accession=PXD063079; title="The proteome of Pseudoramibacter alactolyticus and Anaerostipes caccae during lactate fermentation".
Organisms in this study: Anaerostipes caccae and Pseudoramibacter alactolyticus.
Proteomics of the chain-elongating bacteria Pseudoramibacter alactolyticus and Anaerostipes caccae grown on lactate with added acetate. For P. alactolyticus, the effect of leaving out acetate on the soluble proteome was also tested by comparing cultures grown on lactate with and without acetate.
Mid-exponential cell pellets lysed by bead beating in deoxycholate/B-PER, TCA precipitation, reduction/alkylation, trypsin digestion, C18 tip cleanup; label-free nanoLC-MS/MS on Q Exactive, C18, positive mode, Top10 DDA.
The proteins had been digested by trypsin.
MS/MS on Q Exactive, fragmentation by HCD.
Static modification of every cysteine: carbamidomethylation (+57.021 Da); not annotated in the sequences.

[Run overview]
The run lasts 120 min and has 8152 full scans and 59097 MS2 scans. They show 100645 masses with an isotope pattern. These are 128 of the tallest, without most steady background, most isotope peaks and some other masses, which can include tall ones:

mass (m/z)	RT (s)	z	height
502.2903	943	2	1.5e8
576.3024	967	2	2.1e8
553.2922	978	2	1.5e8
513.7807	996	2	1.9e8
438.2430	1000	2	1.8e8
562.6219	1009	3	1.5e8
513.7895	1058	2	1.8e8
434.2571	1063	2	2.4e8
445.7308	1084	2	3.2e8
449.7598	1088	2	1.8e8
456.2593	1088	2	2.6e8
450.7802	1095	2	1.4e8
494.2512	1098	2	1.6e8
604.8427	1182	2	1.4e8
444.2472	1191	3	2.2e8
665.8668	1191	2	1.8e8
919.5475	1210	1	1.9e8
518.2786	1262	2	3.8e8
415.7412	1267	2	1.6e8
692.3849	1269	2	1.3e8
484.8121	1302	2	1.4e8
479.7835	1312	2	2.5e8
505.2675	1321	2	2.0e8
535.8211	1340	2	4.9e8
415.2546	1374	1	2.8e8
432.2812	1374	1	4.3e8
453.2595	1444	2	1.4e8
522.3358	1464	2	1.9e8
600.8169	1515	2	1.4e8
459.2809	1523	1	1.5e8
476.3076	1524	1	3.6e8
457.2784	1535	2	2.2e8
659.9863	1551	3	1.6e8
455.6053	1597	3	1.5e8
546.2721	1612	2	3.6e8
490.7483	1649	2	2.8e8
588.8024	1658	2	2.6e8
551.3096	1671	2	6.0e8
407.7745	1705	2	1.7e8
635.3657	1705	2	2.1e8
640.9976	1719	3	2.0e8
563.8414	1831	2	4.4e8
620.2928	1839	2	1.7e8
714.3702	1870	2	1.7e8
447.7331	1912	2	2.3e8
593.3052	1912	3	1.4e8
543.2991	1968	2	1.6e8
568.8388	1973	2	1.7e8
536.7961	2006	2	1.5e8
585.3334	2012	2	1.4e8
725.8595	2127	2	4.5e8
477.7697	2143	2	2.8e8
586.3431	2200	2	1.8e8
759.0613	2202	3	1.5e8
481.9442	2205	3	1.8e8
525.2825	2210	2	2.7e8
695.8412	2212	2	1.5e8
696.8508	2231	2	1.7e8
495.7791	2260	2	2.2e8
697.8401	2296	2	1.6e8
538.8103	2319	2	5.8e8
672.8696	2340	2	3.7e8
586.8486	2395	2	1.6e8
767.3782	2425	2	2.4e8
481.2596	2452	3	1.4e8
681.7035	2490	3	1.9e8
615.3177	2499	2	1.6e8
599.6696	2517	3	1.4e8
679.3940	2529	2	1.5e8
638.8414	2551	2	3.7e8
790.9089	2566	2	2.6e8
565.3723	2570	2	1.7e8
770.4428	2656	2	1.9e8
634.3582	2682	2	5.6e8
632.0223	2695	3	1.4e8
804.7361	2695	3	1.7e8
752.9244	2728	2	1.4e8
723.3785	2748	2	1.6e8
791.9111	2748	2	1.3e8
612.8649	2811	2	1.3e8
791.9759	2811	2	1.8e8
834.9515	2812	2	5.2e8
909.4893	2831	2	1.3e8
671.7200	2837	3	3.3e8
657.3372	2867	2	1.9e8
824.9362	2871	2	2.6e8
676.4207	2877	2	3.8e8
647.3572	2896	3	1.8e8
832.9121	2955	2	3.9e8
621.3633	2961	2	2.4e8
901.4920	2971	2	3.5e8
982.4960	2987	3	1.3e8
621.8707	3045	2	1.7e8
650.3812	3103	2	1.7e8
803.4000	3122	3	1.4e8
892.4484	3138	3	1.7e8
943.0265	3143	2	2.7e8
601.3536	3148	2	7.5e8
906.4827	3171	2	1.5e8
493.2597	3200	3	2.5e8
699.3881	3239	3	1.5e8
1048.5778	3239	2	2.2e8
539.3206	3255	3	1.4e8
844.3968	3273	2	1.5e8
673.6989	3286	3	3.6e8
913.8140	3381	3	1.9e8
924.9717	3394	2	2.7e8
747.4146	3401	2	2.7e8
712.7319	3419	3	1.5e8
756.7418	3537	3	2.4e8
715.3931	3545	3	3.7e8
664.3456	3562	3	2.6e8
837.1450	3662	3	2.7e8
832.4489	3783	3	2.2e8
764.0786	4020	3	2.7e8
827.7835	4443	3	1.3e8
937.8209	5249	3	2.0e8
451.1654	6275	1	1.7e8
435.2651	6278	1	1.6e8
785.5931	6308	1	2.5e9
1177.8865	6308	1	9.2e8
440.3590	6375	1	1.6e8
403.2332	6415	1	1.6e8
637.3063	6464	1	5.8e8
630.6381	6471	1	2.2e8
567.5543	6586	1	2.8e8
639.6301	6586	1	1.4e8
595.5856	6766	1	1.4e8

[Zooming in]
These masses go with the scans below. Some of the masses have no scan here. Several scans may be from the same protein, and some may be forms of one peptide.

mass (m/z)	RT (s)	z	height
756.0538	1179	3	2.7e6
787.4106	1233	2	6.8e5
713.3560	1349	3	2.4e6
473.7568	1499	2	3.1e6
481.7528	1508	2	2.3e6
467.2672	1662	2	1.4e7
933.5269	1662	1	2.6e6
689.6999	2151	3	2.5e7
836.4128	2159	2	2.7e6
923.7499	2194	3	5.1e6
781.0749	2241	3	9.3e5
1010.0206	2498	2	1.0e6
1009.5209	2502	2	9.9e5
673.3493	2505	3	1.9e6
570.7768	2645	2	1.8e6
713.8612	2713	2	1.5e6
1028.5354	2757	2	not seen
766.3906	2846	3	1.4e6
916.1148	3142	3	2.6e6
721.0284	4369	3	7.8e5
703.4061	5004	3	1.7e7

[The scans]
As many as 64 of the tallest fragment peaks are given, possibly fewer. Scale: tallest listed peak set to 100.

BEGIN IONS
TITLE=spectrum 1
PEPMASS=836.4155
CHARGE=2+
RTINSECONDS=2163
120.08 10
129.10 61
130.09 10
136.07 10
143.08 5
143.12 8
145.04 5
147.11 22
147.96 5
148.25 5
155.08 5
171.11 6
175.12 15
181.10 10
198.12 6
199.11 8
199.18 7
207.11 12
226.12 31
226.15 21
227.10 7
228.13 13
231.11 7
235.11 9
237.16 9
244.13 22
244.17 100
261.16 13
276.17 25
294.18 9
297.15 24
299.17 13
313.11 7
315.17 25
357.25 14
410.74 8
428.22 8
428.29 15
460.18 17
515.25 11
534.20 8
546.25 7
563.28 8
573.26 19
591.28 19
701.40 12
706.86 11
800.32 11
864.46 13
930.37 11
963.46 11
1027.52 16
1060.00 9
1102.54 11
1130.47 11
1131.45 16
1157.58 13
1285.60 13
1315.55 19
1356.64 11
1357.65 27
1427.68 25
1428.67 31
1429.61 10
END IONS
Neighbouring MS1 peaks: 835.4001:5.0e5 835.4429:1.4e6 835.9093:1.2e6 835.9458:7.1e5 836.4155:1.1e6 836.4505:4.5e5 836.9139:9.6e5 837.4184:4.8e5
Identified fragments:
y2 244.17
y1-H2O 129.10
b2-H2O 226.12
y11 iso1 1357.65
b3 315.17
y12 1427.68
b3-H2O 297.15
y1 147.11
b2 244.13
y2-H2O 226.15
y8 1027.52
y4 428.29
y3 357.25
y7 864.46
y10 1285.60
y6 701.40
y11 1356.64
b5 515.25
b9 1130.47
y1-NH3 130.09
immonium Y 136.07
b2-NH3 227.10
int(AA) 143.08
Possible sequences:
1. DKAAEEYYCIALPK picked at isotope +1: 99%
Source protein: ABC transporter, substrate-binding protein, family 3 (ANACAC_03043, B0MHT1, Anaerostipes caccae)

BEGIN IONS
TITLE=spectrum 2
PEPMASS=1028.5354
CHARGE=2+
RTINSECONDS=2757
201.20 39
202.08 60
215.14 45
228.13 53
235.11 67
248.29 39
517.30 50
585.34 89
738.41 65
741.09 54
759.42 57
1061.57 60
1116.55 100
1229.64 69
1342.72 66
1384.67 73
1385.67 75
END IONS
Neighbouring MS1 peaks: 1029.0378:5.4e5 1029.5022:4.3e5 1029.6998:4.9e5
Identified fragments:
y9 1116.55
y10 1229.64
y11 1342.72
b2 202.08
y4 517.30
Possible sequences:
1. NSINN(deam)GLLLIENDQIQEK: 70%
2. NSIN(deam)NGLLLIENDQIQEK: 20%
Source protein: 3-isopropylmalate dehydratase small subunit (leuD, B0MIT9, Anaerostipes caccae)

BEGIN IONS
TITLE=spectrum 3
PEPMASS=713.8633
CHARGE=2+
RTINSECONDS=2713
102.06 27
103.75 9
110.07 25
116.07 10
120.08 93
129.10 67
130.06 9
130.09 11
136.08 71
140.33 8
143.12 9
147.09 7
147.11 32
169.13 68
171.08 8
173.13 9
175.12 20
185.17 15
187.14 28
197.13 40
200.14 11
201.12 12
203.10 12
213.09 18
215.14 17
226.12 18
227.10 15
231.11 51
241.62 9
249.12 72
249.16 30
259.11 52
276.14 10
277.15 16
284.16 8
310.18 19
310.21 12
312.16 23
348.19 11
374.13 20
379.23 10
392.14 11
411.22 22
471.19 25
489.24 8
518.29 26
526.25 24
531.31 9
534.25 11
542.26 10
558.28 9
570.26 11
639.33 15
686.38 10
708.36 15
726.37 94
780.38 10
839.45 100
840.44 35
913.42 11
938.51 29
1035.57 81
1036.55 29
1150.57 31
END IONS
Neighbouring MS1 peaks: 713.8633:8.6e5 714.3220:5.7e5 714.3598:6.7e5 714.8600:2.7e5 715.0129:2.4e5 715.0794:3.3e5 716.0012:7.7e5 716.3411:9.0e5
Identified fragments:
y7 839.45
y6 726.37
immonium F 120.08
y9 1035.57
a2 249.12
immonium Y 136.08
int(PV-CO) 169.13
y1-H2O 129.10
b2-H2O 259.11
int(PV) 197.13
y1 147.11
a1 102.06
y9²⁺ 518.29
b4-H2O 471.19
y4 526.25
int(DPV) 312.16
y3 411.22
b3-H2O 374.13
y2 310.18
int(DP) 213.09
y6-H2O 708.36
y5 639.33
int(IS) 201.12
b3 392.14
b5-H2O 570.26
y1-NH3 130.09
int(IS-CO) 173.13
Possible sequences:
1. EFDPVISLDTYK: 99%
Source protein: Dihydropteroate synthase (folP, B0MBL7, Anaerostipes caccae)

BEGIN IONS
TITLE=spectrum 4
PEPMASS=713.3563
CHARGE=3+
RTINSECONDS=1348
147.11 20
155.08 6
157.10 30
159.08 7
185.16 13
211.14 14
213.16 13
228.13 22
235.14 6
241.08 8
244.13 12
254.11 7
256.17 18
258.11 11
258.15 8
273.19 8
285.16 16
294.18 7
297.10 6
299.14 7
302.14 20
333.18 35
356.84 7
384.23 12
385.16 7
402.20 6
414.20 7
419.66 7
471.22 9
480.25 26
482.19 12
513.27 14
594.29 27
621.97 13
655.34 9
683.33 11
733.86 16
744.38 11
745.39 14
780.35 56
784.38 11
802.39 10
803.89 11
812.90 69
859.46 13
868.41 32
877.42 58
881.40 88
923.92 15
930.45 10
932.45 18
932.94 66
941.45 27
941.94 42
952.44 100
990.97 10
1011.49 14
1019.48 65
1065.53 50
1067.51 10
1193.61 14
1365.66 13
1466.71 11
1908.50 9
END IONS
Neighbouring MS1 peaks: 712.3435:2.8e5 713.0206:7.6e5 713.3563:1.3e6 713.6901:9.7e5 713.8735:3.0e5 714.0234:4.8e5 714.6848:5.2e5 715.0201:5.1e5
Identified fragments:
y9 952.44
y8 881.40
y16²⁺ 812.90
y18-NH3²⁺ 932.94
y20²⁺ 1019.48
y17²⁺ 877.42
y7 780.35
y10 1065.53
y18²⁺ iso1 941.94
y3 333.18
y17-H2O²⁺ 868.41
b2 157.10
y18²⁺ 941.45
y5 594.29
y4 480.25
int(VQ) 228.13
y1 147.11
b3 256.17
y18-H2O²⁺ 932.45
int(GVQ) 285.16
y14²⁺ 733.86
b5 513.27
y11 1193.61
y13 1365.66
int(DK) 244.13
b4 384.23
y13²⁺ 683.33
int(QE) 258.11
y15²⁺ 784.38
y14 1466.71
y16-H2O²⁺ 803.89
y19²⁺ 990.97
y2-H2O 258.15
int(GVQE) 414.20
int(GT) 159.08
Possible sequences:
1. VGVQEGTTGDKLATGENFGEK picked at isotope +1: 99%
Source protein: ABC transporter, substrate-binding protein, family 3 (ANACAC_03043, B0MHT1, Anaerostipes caccae)

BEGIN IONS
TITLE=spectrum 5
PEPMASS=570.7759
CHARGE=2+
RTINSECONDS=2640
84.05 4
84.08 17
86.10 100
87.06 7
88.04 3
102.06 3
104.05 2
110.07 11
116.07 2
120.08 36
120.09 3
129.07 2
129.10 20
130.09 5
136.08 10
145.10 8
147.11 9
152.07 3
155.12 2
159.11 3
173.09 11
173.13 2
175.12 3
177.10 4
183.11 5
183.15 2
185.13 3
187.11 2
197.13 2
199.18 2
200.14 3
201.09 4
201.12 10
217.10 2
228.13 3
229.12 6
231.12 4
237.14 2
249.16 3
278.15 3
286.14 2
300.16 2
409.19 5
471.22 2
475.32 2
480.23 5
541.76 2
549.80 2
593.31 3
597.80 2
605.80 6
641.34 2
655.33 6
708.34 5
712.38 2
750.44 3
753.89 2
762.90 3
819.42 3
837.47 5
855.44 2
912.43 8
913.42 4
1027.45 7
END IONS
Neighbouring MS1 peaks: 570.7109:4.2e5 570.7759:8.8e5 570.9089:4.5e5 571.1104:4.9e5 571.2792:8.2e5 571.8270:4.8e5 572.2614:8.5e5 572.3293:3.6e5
Identified fragments:
immonium L/I 86.10
immonium F 120.08
y1-H2O 129.10
immonium K-NH3 84.08
a2 201.12
y1 147.11
y8 912.43
y9 1027.45
b2 229.12
y1-NH3 130.09
y3 409.19
y4 480.23
y6 708.34
y2 278.15
int(IA) 185.13
y5 593.31
immonium D 88.04
b3 286.14
immonium M 104.05
int(DIA) 300.16
Possible sequences:
1. IDGFDIAMMK: 99%
Source protein: ABC transporter, substrate-binding protein, family 3 (ANACAC_03043, B0MHT1, Anaerostipes caccae)

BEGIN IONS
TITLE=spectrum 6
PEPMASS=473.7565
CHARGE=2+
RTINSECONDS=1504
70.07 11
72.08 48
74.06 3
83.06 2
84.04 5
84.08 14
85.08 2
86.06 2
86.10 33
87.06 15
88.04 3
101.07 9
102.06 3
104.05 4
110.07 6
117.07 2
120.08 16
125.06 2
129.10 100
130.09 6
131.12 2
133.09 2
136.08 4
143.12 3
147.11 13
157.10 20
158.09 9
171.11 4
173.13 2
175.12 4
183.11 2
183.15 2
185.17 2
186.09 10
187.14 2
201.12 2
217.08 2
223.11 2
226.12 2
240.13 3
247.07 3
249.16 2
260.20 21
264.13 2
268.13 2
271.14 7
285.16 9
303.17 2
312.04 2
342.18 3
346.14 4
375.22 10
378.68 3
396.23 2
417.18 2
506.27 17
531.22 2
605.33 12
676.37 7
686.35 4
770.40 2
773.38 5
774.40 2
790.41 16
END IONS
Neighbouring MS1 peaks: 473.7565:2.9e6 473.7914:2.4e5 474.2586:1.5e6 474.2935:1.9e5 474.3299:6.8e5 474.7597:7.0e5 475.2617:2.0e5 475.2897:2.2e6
Identified fragments:
a2 129.10
immonium V 72.08
immonium L/I 86.10
y2 260.20
b2 157.10
y4 506.27
y7 790.41
immonium N 87.06
immonium K-NH3 84.08
y1 147.11
y5 605.33
y3 375.22
int(NA) 186.09
int(VNA) 285.16
int(NA-CO) 158.09
b3 271.14
y6 676.37
y1-NH3 130.09
y7-NH3 773.38
int(AV) 171.11
int(VMD) 346.14
immonium M 104.05
int(AV-CO) 143.12
b4 342.18
int(MD) 247.07
immonium D 88.04
int(AVMD) 417.18
y5²⁺ 303.17
Possible sequences:
1. GVNAVMDLK: 99%
Source protein: ABC transporter, substrate-binding protein, family 3 (ANACAC_03043, B0MHT1, Anaerostipes caccae)

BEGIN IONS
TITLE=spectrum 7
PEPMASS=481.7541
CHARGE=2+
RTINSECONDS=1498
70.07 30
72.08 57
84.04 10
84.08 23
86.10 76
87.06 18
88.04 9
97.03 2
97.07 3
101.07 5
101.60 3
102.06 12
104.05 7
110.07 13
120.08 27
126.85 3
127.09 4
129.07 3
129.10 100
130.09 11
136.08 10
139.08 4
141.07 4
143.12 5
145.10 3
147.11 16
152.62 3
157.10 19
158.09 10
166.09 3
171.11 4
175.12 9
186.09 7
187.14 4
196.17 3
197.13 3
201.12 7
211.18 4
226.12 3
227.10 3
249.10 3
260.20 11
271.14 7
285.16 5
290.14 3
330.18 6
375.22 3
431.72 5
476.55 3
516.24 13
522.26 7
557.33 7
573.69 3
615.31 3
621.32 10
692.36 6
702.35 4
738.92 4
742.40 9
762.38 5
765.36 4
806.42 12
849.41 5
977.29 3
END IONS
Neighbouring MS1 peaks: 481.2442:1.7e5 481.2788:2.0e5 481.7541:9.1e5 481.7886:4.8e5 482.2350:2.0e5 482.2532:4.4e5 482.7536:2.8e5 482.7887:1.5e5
Compared with scan 6, the neutral mass is about 16.00 Da heavier. The peaks in common include that scan's b2, b3, y1, y2 and y3. Moved by the same mass: scan 6's y4 to 522.26, y5 to 621.32, y6 to 692.36.
Identified fragments:
a2 129.10
immonium L/I 86.10
immonium V 72.08
immonium K-NH3 84.08
b2 157.10
immonium N 87.06
y1 147.11
y1-NH3 130.09
y2 260.20
y5 621.32
int(NA-CO) 158.09
y7-CH4SO 742.40
immonium D 88.04
y4 522.26
int(NA) 186.09
y5-CH4SO 557.33
b3 271.14
immonium M 104.05
y6 692.36
int(VNA) 285.16
int(AV-CO) 143.12
int(AV) 171.11
y3 375.22
Possible sequences:
1. GVNAVM(ox)DLK: 99%
Source protein: ABC transporter, substrate-binding protein, family 3 (ANACAC_03043, B0MHT1, Anaerostipes caccae)

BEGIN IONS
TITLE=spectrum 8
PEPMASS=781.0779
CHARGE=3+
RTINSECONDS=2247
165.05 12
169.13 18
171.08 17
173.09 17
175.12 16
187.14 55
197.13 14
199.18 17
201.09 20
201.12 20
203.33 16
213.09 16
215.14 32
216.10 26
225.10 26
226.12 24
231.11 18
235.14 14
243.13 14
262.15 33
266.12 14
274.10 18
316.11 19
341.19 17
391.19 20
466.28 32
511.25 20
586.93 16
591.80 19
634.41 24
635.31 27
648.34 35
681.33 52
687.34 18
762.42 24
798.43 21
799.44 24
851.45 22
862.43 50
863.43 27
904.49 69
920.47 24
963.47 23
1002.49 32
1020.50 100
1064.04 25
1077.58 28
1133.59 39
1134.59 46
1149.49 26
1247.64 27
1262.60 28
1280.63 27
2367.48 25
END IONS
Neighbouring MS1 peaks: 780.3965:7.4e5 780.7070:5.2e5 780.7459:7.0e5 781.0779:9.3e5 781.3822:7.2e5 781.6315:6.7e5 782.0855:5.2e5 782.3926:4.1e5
Identified fragments: none
Possible sequences: unidentified

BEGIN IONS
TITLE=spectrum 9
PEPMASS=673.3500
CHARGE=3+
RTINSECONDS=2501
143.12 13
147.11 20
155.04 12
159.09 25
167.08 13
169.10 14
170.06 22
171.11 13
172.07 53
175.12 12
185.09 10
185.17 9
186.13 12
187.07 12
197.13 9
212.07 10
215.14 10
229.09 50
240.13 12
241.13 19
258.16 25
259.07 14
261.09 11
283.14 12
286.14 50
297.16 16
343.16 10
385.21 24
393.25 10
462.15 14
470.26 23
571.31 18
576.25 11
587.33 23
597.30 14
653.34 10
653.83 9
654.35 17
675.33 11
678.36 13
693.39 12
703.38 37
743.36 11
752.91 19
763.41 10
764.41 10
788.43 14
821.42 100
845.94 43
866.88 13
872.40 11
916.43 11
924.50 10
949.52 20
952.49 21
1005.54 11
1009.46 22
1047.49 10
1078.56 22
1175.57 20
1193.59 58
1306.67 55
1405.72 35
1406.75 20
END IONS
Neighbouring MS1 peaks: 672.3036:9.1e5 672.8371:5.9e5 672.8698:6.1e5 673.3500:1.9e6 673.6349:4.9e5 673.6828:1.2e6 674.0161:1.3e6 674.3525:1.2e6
Identified fragments:
y7 821.42
y10 1193.59
y11 1306.67
b2 172.07
b3 229.09
int(VDA) 286.14
y15²⁺ 845.94
y12²⁺ 703.38
y12 1405.72
int(VDAV) 385.21
y9 1078.56
y18²⁺ 952.49
y1 147.11
y10-H2O 1175.57
y8 949.52
y13²⁺ 752.91
y14²⁺ 788.43
y10²⁺ 597.30
int(PA) 169.10
int(AV) 171.11
int(AV-CO) 143.12
b2-NH3 155.04
int(DA) 187.07
int(PAMEF) 576.25
int(ME) 261.09
int(GVDA) 343.16
y3 393.25
b3-NH3 212.07
y11²⁺ 653.83
y3²⁺ 197.13
Possible sequences:
1. NGGVDAVVIDEKPAMEFVK: 99%
Source protein: ABC transporter, substrate-binding protein, family 3 (ANACAC_03043, B0MHT1, Anaerostipes caccae)

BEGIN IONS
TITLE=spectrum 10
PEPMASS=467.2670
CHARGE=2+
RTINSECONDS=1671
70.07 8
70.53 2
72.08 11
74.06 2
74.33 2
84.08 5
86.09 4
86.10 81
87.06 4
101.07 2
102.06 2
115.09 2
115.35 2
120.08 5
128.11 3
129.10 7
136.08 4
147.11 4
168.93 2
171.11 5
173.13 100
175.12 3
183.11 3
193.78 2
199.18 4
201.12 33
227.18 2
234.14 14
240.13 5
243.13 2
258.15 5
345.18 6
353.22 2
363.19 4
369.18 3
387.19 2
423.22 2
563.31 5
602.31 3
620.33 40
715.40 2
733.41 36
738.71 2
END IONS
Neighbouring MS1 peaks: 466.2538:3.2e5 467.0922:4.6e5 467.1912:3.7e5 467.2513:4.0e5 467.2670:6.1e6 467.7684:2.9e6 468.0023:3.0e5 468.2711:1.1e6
Identified fragments:
a2 173.13
immonium L/I 86.10
y6 620.33
y7 733.41
b2 201.12
y2 234.14
y1-H2O 129.10
y3-H2O 345.18
int(IGS) 258.15
int(IGS-H2O) 240.13
y5 563.31
immonium K-NH3 84.08
int(IG) 171.11
y3 363.19
int(LI-CO) 199.18
y1 147.11
y6-H2O 602.31
b2-H2O 183.11
int(GSLE) 387.19
y7-H2O 715.40
int(LE) 243.13
b4-H2O 353.22
int(LI) 227.18
immonium E 102.06
Possible sequences:
1. SLIGSLESK: 99%
Source protein: ABC transporter, substrate-binding protein, family 3 (ANACAC_03043, B0MHT1, Anaerostipes caccae)

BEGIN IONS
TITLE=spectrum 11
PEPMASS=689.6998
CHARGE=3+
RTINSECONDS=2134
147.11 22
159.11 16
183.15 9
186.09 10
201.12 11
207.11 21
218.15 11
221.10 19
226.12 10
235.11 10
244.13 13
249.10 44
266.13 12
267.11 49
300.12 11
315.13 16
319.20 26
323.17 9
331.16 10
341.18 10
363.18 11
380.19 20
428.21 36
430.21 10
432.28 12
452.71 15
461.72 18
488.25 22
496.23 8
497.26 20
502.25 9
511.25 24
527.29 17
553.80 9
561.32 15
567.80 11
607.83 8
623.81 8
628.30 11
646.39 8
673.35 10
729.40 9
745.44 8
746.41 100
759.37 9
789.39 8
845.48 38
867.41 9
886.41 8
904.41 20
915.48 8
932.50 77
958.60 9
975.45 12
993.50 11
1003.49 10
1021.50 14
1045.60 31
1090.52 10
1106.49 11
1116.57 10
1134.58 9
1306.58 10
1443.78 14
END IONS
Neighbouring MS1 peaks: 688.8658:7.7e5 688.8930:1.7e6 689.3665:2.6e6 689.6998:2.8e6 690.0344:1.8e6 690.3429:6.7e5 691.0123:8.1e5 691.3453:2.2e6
Identified fragments: none
Possible sequences: no peptide assigned

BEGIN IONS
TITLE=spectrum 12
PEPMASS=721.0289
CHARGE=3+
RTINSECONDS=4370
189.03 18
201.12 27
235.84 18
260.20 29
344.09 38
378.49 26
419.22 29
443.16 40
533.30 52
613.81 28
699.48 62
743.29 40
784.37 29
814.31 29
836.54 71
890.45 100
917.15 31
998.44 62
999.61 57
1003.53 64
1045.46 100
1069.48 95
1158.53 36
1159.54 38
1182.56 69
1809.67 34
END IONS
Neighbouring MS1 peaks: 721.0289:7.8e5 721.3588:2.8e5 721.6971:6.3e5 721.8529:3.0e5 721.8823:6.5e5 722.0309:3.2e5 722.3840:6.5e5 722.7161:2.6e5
Identified fragments:
y8 890.45
b9 1045.46
y9 1003.53
y5 533.30
b10 iso1 1159.54
b10 1158.53
b7-H2O 784.37
Possible sequences:
1. GYEHTTIQDIIDELGDLTK: 60%
Source protein: Transcriptional regulator, TetR family (ANACAC_00839, B0MBB2, Anaerostipes caccae), if the peptide is right

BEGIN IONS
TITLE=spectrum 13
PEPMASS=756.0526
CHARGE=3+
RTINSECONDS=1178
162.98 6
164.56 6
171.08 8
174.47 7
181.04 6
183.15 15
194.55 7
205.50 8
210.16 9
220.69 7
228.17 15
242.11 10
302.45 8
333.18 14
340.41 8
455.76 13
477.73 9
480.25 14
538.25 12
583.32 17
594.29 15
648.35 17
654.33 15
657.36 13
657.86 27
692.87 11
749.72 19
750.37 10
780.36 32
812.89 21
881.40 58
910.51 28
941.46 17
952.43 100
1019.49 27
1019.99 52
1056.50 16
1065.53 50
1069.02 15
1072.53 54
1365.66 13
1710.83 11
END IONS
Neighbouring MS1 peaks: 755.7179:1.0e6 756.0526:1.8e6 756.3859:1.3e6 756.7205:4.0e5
Identified fragments:
y9 952.43
y8 881.40
b11 1072.53
y20²⁺ iso1 1019.99
y10 1065.53
y7 780.36
y20²⁺ 1019.49
b13²⁺ iso1 657.86
y16²⁺ 812.89
prec-H2O³⁺ 749.72
b13-H2O²⁺ 648.35
y5 594.29
y21²⁺ 1069.02
b2 228.17
y4 480.25
y3 333.18
b13²⁺ 657.36
y13 1365.66
b14²⁺ 692.87
b2-H2O 210.16
Possible sequences:
1. KVGVQEGTTGDKLATGENFGEK picked at isotope +1: 99%
Source protein: ABC transporter, substrate-binding protein, family 3 (ANACAC_03043, B0MHT1, Anaerostipes caccae)

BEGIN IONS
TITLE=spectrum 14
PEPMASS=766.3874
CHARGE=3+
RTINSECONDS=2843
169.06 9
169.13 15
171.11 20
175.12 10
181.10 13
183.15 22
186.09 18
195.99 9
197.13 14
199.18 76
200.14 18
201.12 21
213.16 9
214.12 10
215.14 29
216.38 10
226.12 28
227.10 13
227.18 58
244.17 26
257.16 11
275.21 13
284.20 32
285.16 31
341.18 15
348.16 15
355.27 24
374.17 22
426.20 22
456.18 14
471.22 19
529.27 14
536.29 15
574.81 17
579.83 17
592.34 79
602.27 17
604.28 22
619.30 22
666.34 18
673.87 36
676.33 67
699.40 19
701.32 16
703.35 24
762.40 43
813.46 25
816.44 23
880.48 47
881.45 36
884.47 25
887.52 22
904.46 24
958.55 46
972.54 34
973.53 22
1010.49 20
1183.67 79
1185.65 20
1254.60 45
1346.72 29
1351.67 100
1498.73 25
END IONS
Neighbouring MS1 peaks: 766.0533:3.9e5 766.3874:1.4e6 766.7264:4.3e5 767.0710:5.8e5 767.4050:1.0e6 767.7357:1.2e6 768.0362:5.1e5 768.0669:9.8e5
Identified fragments:
y11 1351.67
a2 199.18
y11²⁺ 676.33
b2 227.18
y10 1254.60
y7 881.45
y12 1498.73
int(EFP) 374.17
y5 619.30
y8 1010.49
int(EFPP) 471.22
y2 275.21
Possible sequences:
1. IIVGTNAEFPPFEYVDDNKK picked at isotope +1: 50%
2. IIVGTN(deam)AEFPPFEYVDDNKK: 40%
The extra dalton could be deamidation or an isotope peak.
Source protein: ABC transporter, substrate-binding protein, family 3 (ANACAC_03043, B0MHT1, Anaerostipes caccae)

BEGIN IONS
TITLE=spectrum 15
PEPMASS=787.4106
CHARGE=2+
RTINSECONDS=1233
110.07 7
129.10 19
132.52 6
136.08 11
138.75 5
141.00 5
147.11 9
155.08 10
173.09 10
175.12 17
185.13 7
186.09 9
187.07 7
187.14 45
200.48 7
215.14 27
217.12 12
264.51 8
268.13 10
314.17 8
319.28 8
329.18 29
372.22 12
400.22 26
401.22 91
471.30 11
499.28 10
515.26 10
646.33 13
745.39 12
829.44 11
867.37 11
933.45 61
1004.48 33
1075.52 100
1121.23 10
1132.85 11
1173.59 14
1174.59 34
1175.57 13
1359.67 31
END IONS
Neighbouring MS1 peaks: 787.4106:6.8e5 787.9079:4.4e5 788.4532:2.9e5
Identified fragments:
y10 1075.52
y3 401.22
y8 933.45
a2 187.14
y11 1174.59
y9 1004.48
y13 1359.67
b3 329.18
b2 215.14
b4 400.22
y1 175.12
b12 1173.59
y6 745.39
a4 372.22
a5 471.30
b5 499.28
int(NA) 186.09
Possible sequences:
1. TINAVAAGMTKDPER: 90%
Source protein: ABC transporter, substrate-binding protein, family 3 (ANACAC_03043, B0MHT1, Anaerostipes caccae)

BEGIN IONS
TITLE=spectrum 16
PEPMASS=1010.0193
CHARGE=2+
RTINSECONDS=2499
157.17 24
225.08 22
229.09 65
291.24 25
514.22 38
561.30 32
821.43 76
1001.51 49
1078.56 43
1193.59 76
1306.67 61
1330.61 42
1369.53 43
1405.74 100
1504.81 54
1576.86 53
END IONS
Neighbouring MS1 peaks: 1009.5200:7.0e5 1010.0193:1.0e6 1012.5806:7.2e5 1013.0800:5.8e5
Identified fragments:
y12 1405.74
y7 821.43
y10 1193.59
b3 229.09
y11 1306.67
y13 1504.81
y9 1078.56
b6 514.22
Possible sequences:
1. NGGVDAVVIDEKPAMEFVK picked at isotope +1: 90%
Source protein: ABC transporter, substrate-binding protein, family 3 (ANACAC_03043, B0MHT1, Anaerostipes caccae)

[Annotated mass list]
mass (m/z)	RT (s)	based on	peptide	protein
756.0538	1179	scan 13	KVGVQEGTTGDKLATGENFGEK picked at isotope +1	ABC transporter, substrate-binding protein, family 3 (B0MHT1)
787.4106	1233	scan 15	TINAVAAGMTKDPER	ABC transporter, substrate-binding protein, family 3 (B0MHT1)
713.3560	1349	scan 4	VGVQEGTTGDKLATGENFGEK picked at isotope +1	ABC transporter, substrate-binding protein, family 3 (B0MHT1)
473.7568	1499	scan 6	GVNAVMDLK	ABC transporter, substrate-binding protein, family 3 (B0MHT1)
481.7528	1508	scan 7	GVNAVM(ox)DLK	ABC transporter, substrate-binding protein, family 3 (B0MHT1)
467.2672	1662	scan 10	SLIGSLESK	ABC transporter, substrate-binding protein, family 3 (B0MHT1)
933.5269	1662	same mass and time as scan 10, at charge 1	SLIGSLESK	ABC transporter, substrate-binding protein, family 3 (B0MHT1)
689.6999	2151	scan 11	unassigned	-
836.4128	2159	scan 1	DKAAEEYYCIALPK picked at isotope +1	ABC transporter, substrate-binding protein, family 3 (B0MHT1)
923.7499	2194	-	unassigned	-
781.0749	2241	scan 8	unassigned	-
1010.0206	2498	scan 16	NGGVDAVVIDEKPAMEFVK picked at isotope +1	ABC transporter, substrate-binding protein, family 3 (B0MHT1)
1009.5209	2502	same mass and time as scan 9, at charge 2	NGGVDAVVIDEKPAMEFVK	ABC transporter, substrate-binding protein, family 3 (B0MHT1)
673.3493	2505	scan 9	NGGVDAVVIDEKPAMEFVK	ABC transporter, substrate-binding protein, family 3 (B0MHT1)
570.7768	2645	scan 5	IDGFDIAMMK	ABC transporter, substrate-binding protein, family 3 (B0MHT1)
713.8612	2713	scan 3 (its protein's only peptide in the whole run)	EFDPVISLDTYK	folP (rests on one peptide)
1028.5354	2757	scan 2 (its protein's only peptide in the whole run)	NSINN(deam)GLLLIENDQIQEK (uncertain)	leuD (rests on one peptide)
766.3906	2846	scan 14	IIVGTNAEFPPFEYVDDNKK picked at isotope +1 (uncertain)	ABC transporter, substrate-binding protein, family 3 (B0MHT1)
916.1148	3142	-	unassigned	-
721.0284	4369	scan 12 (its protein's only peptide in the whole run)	GYEHTTIQDIIDELGDLTK (uncertain)	Transcriptional regulator, TetR family (B0MBB2), if the peptide is right (rests on one peptide)
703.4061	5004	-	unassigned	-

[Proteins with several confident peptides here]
- Scans 1, 4, 5, 6, 7, 9, 10, 13, 14, 15 and 16: 9 peptides of ABC transporter, substrate-binding protein, family 3 (ANACAC_03043, B0MHT1, Anaerostipes caccae). These scans cover residues 34-63, 82-105, 140-161, 177-204 and 214-227 of its 259 residues.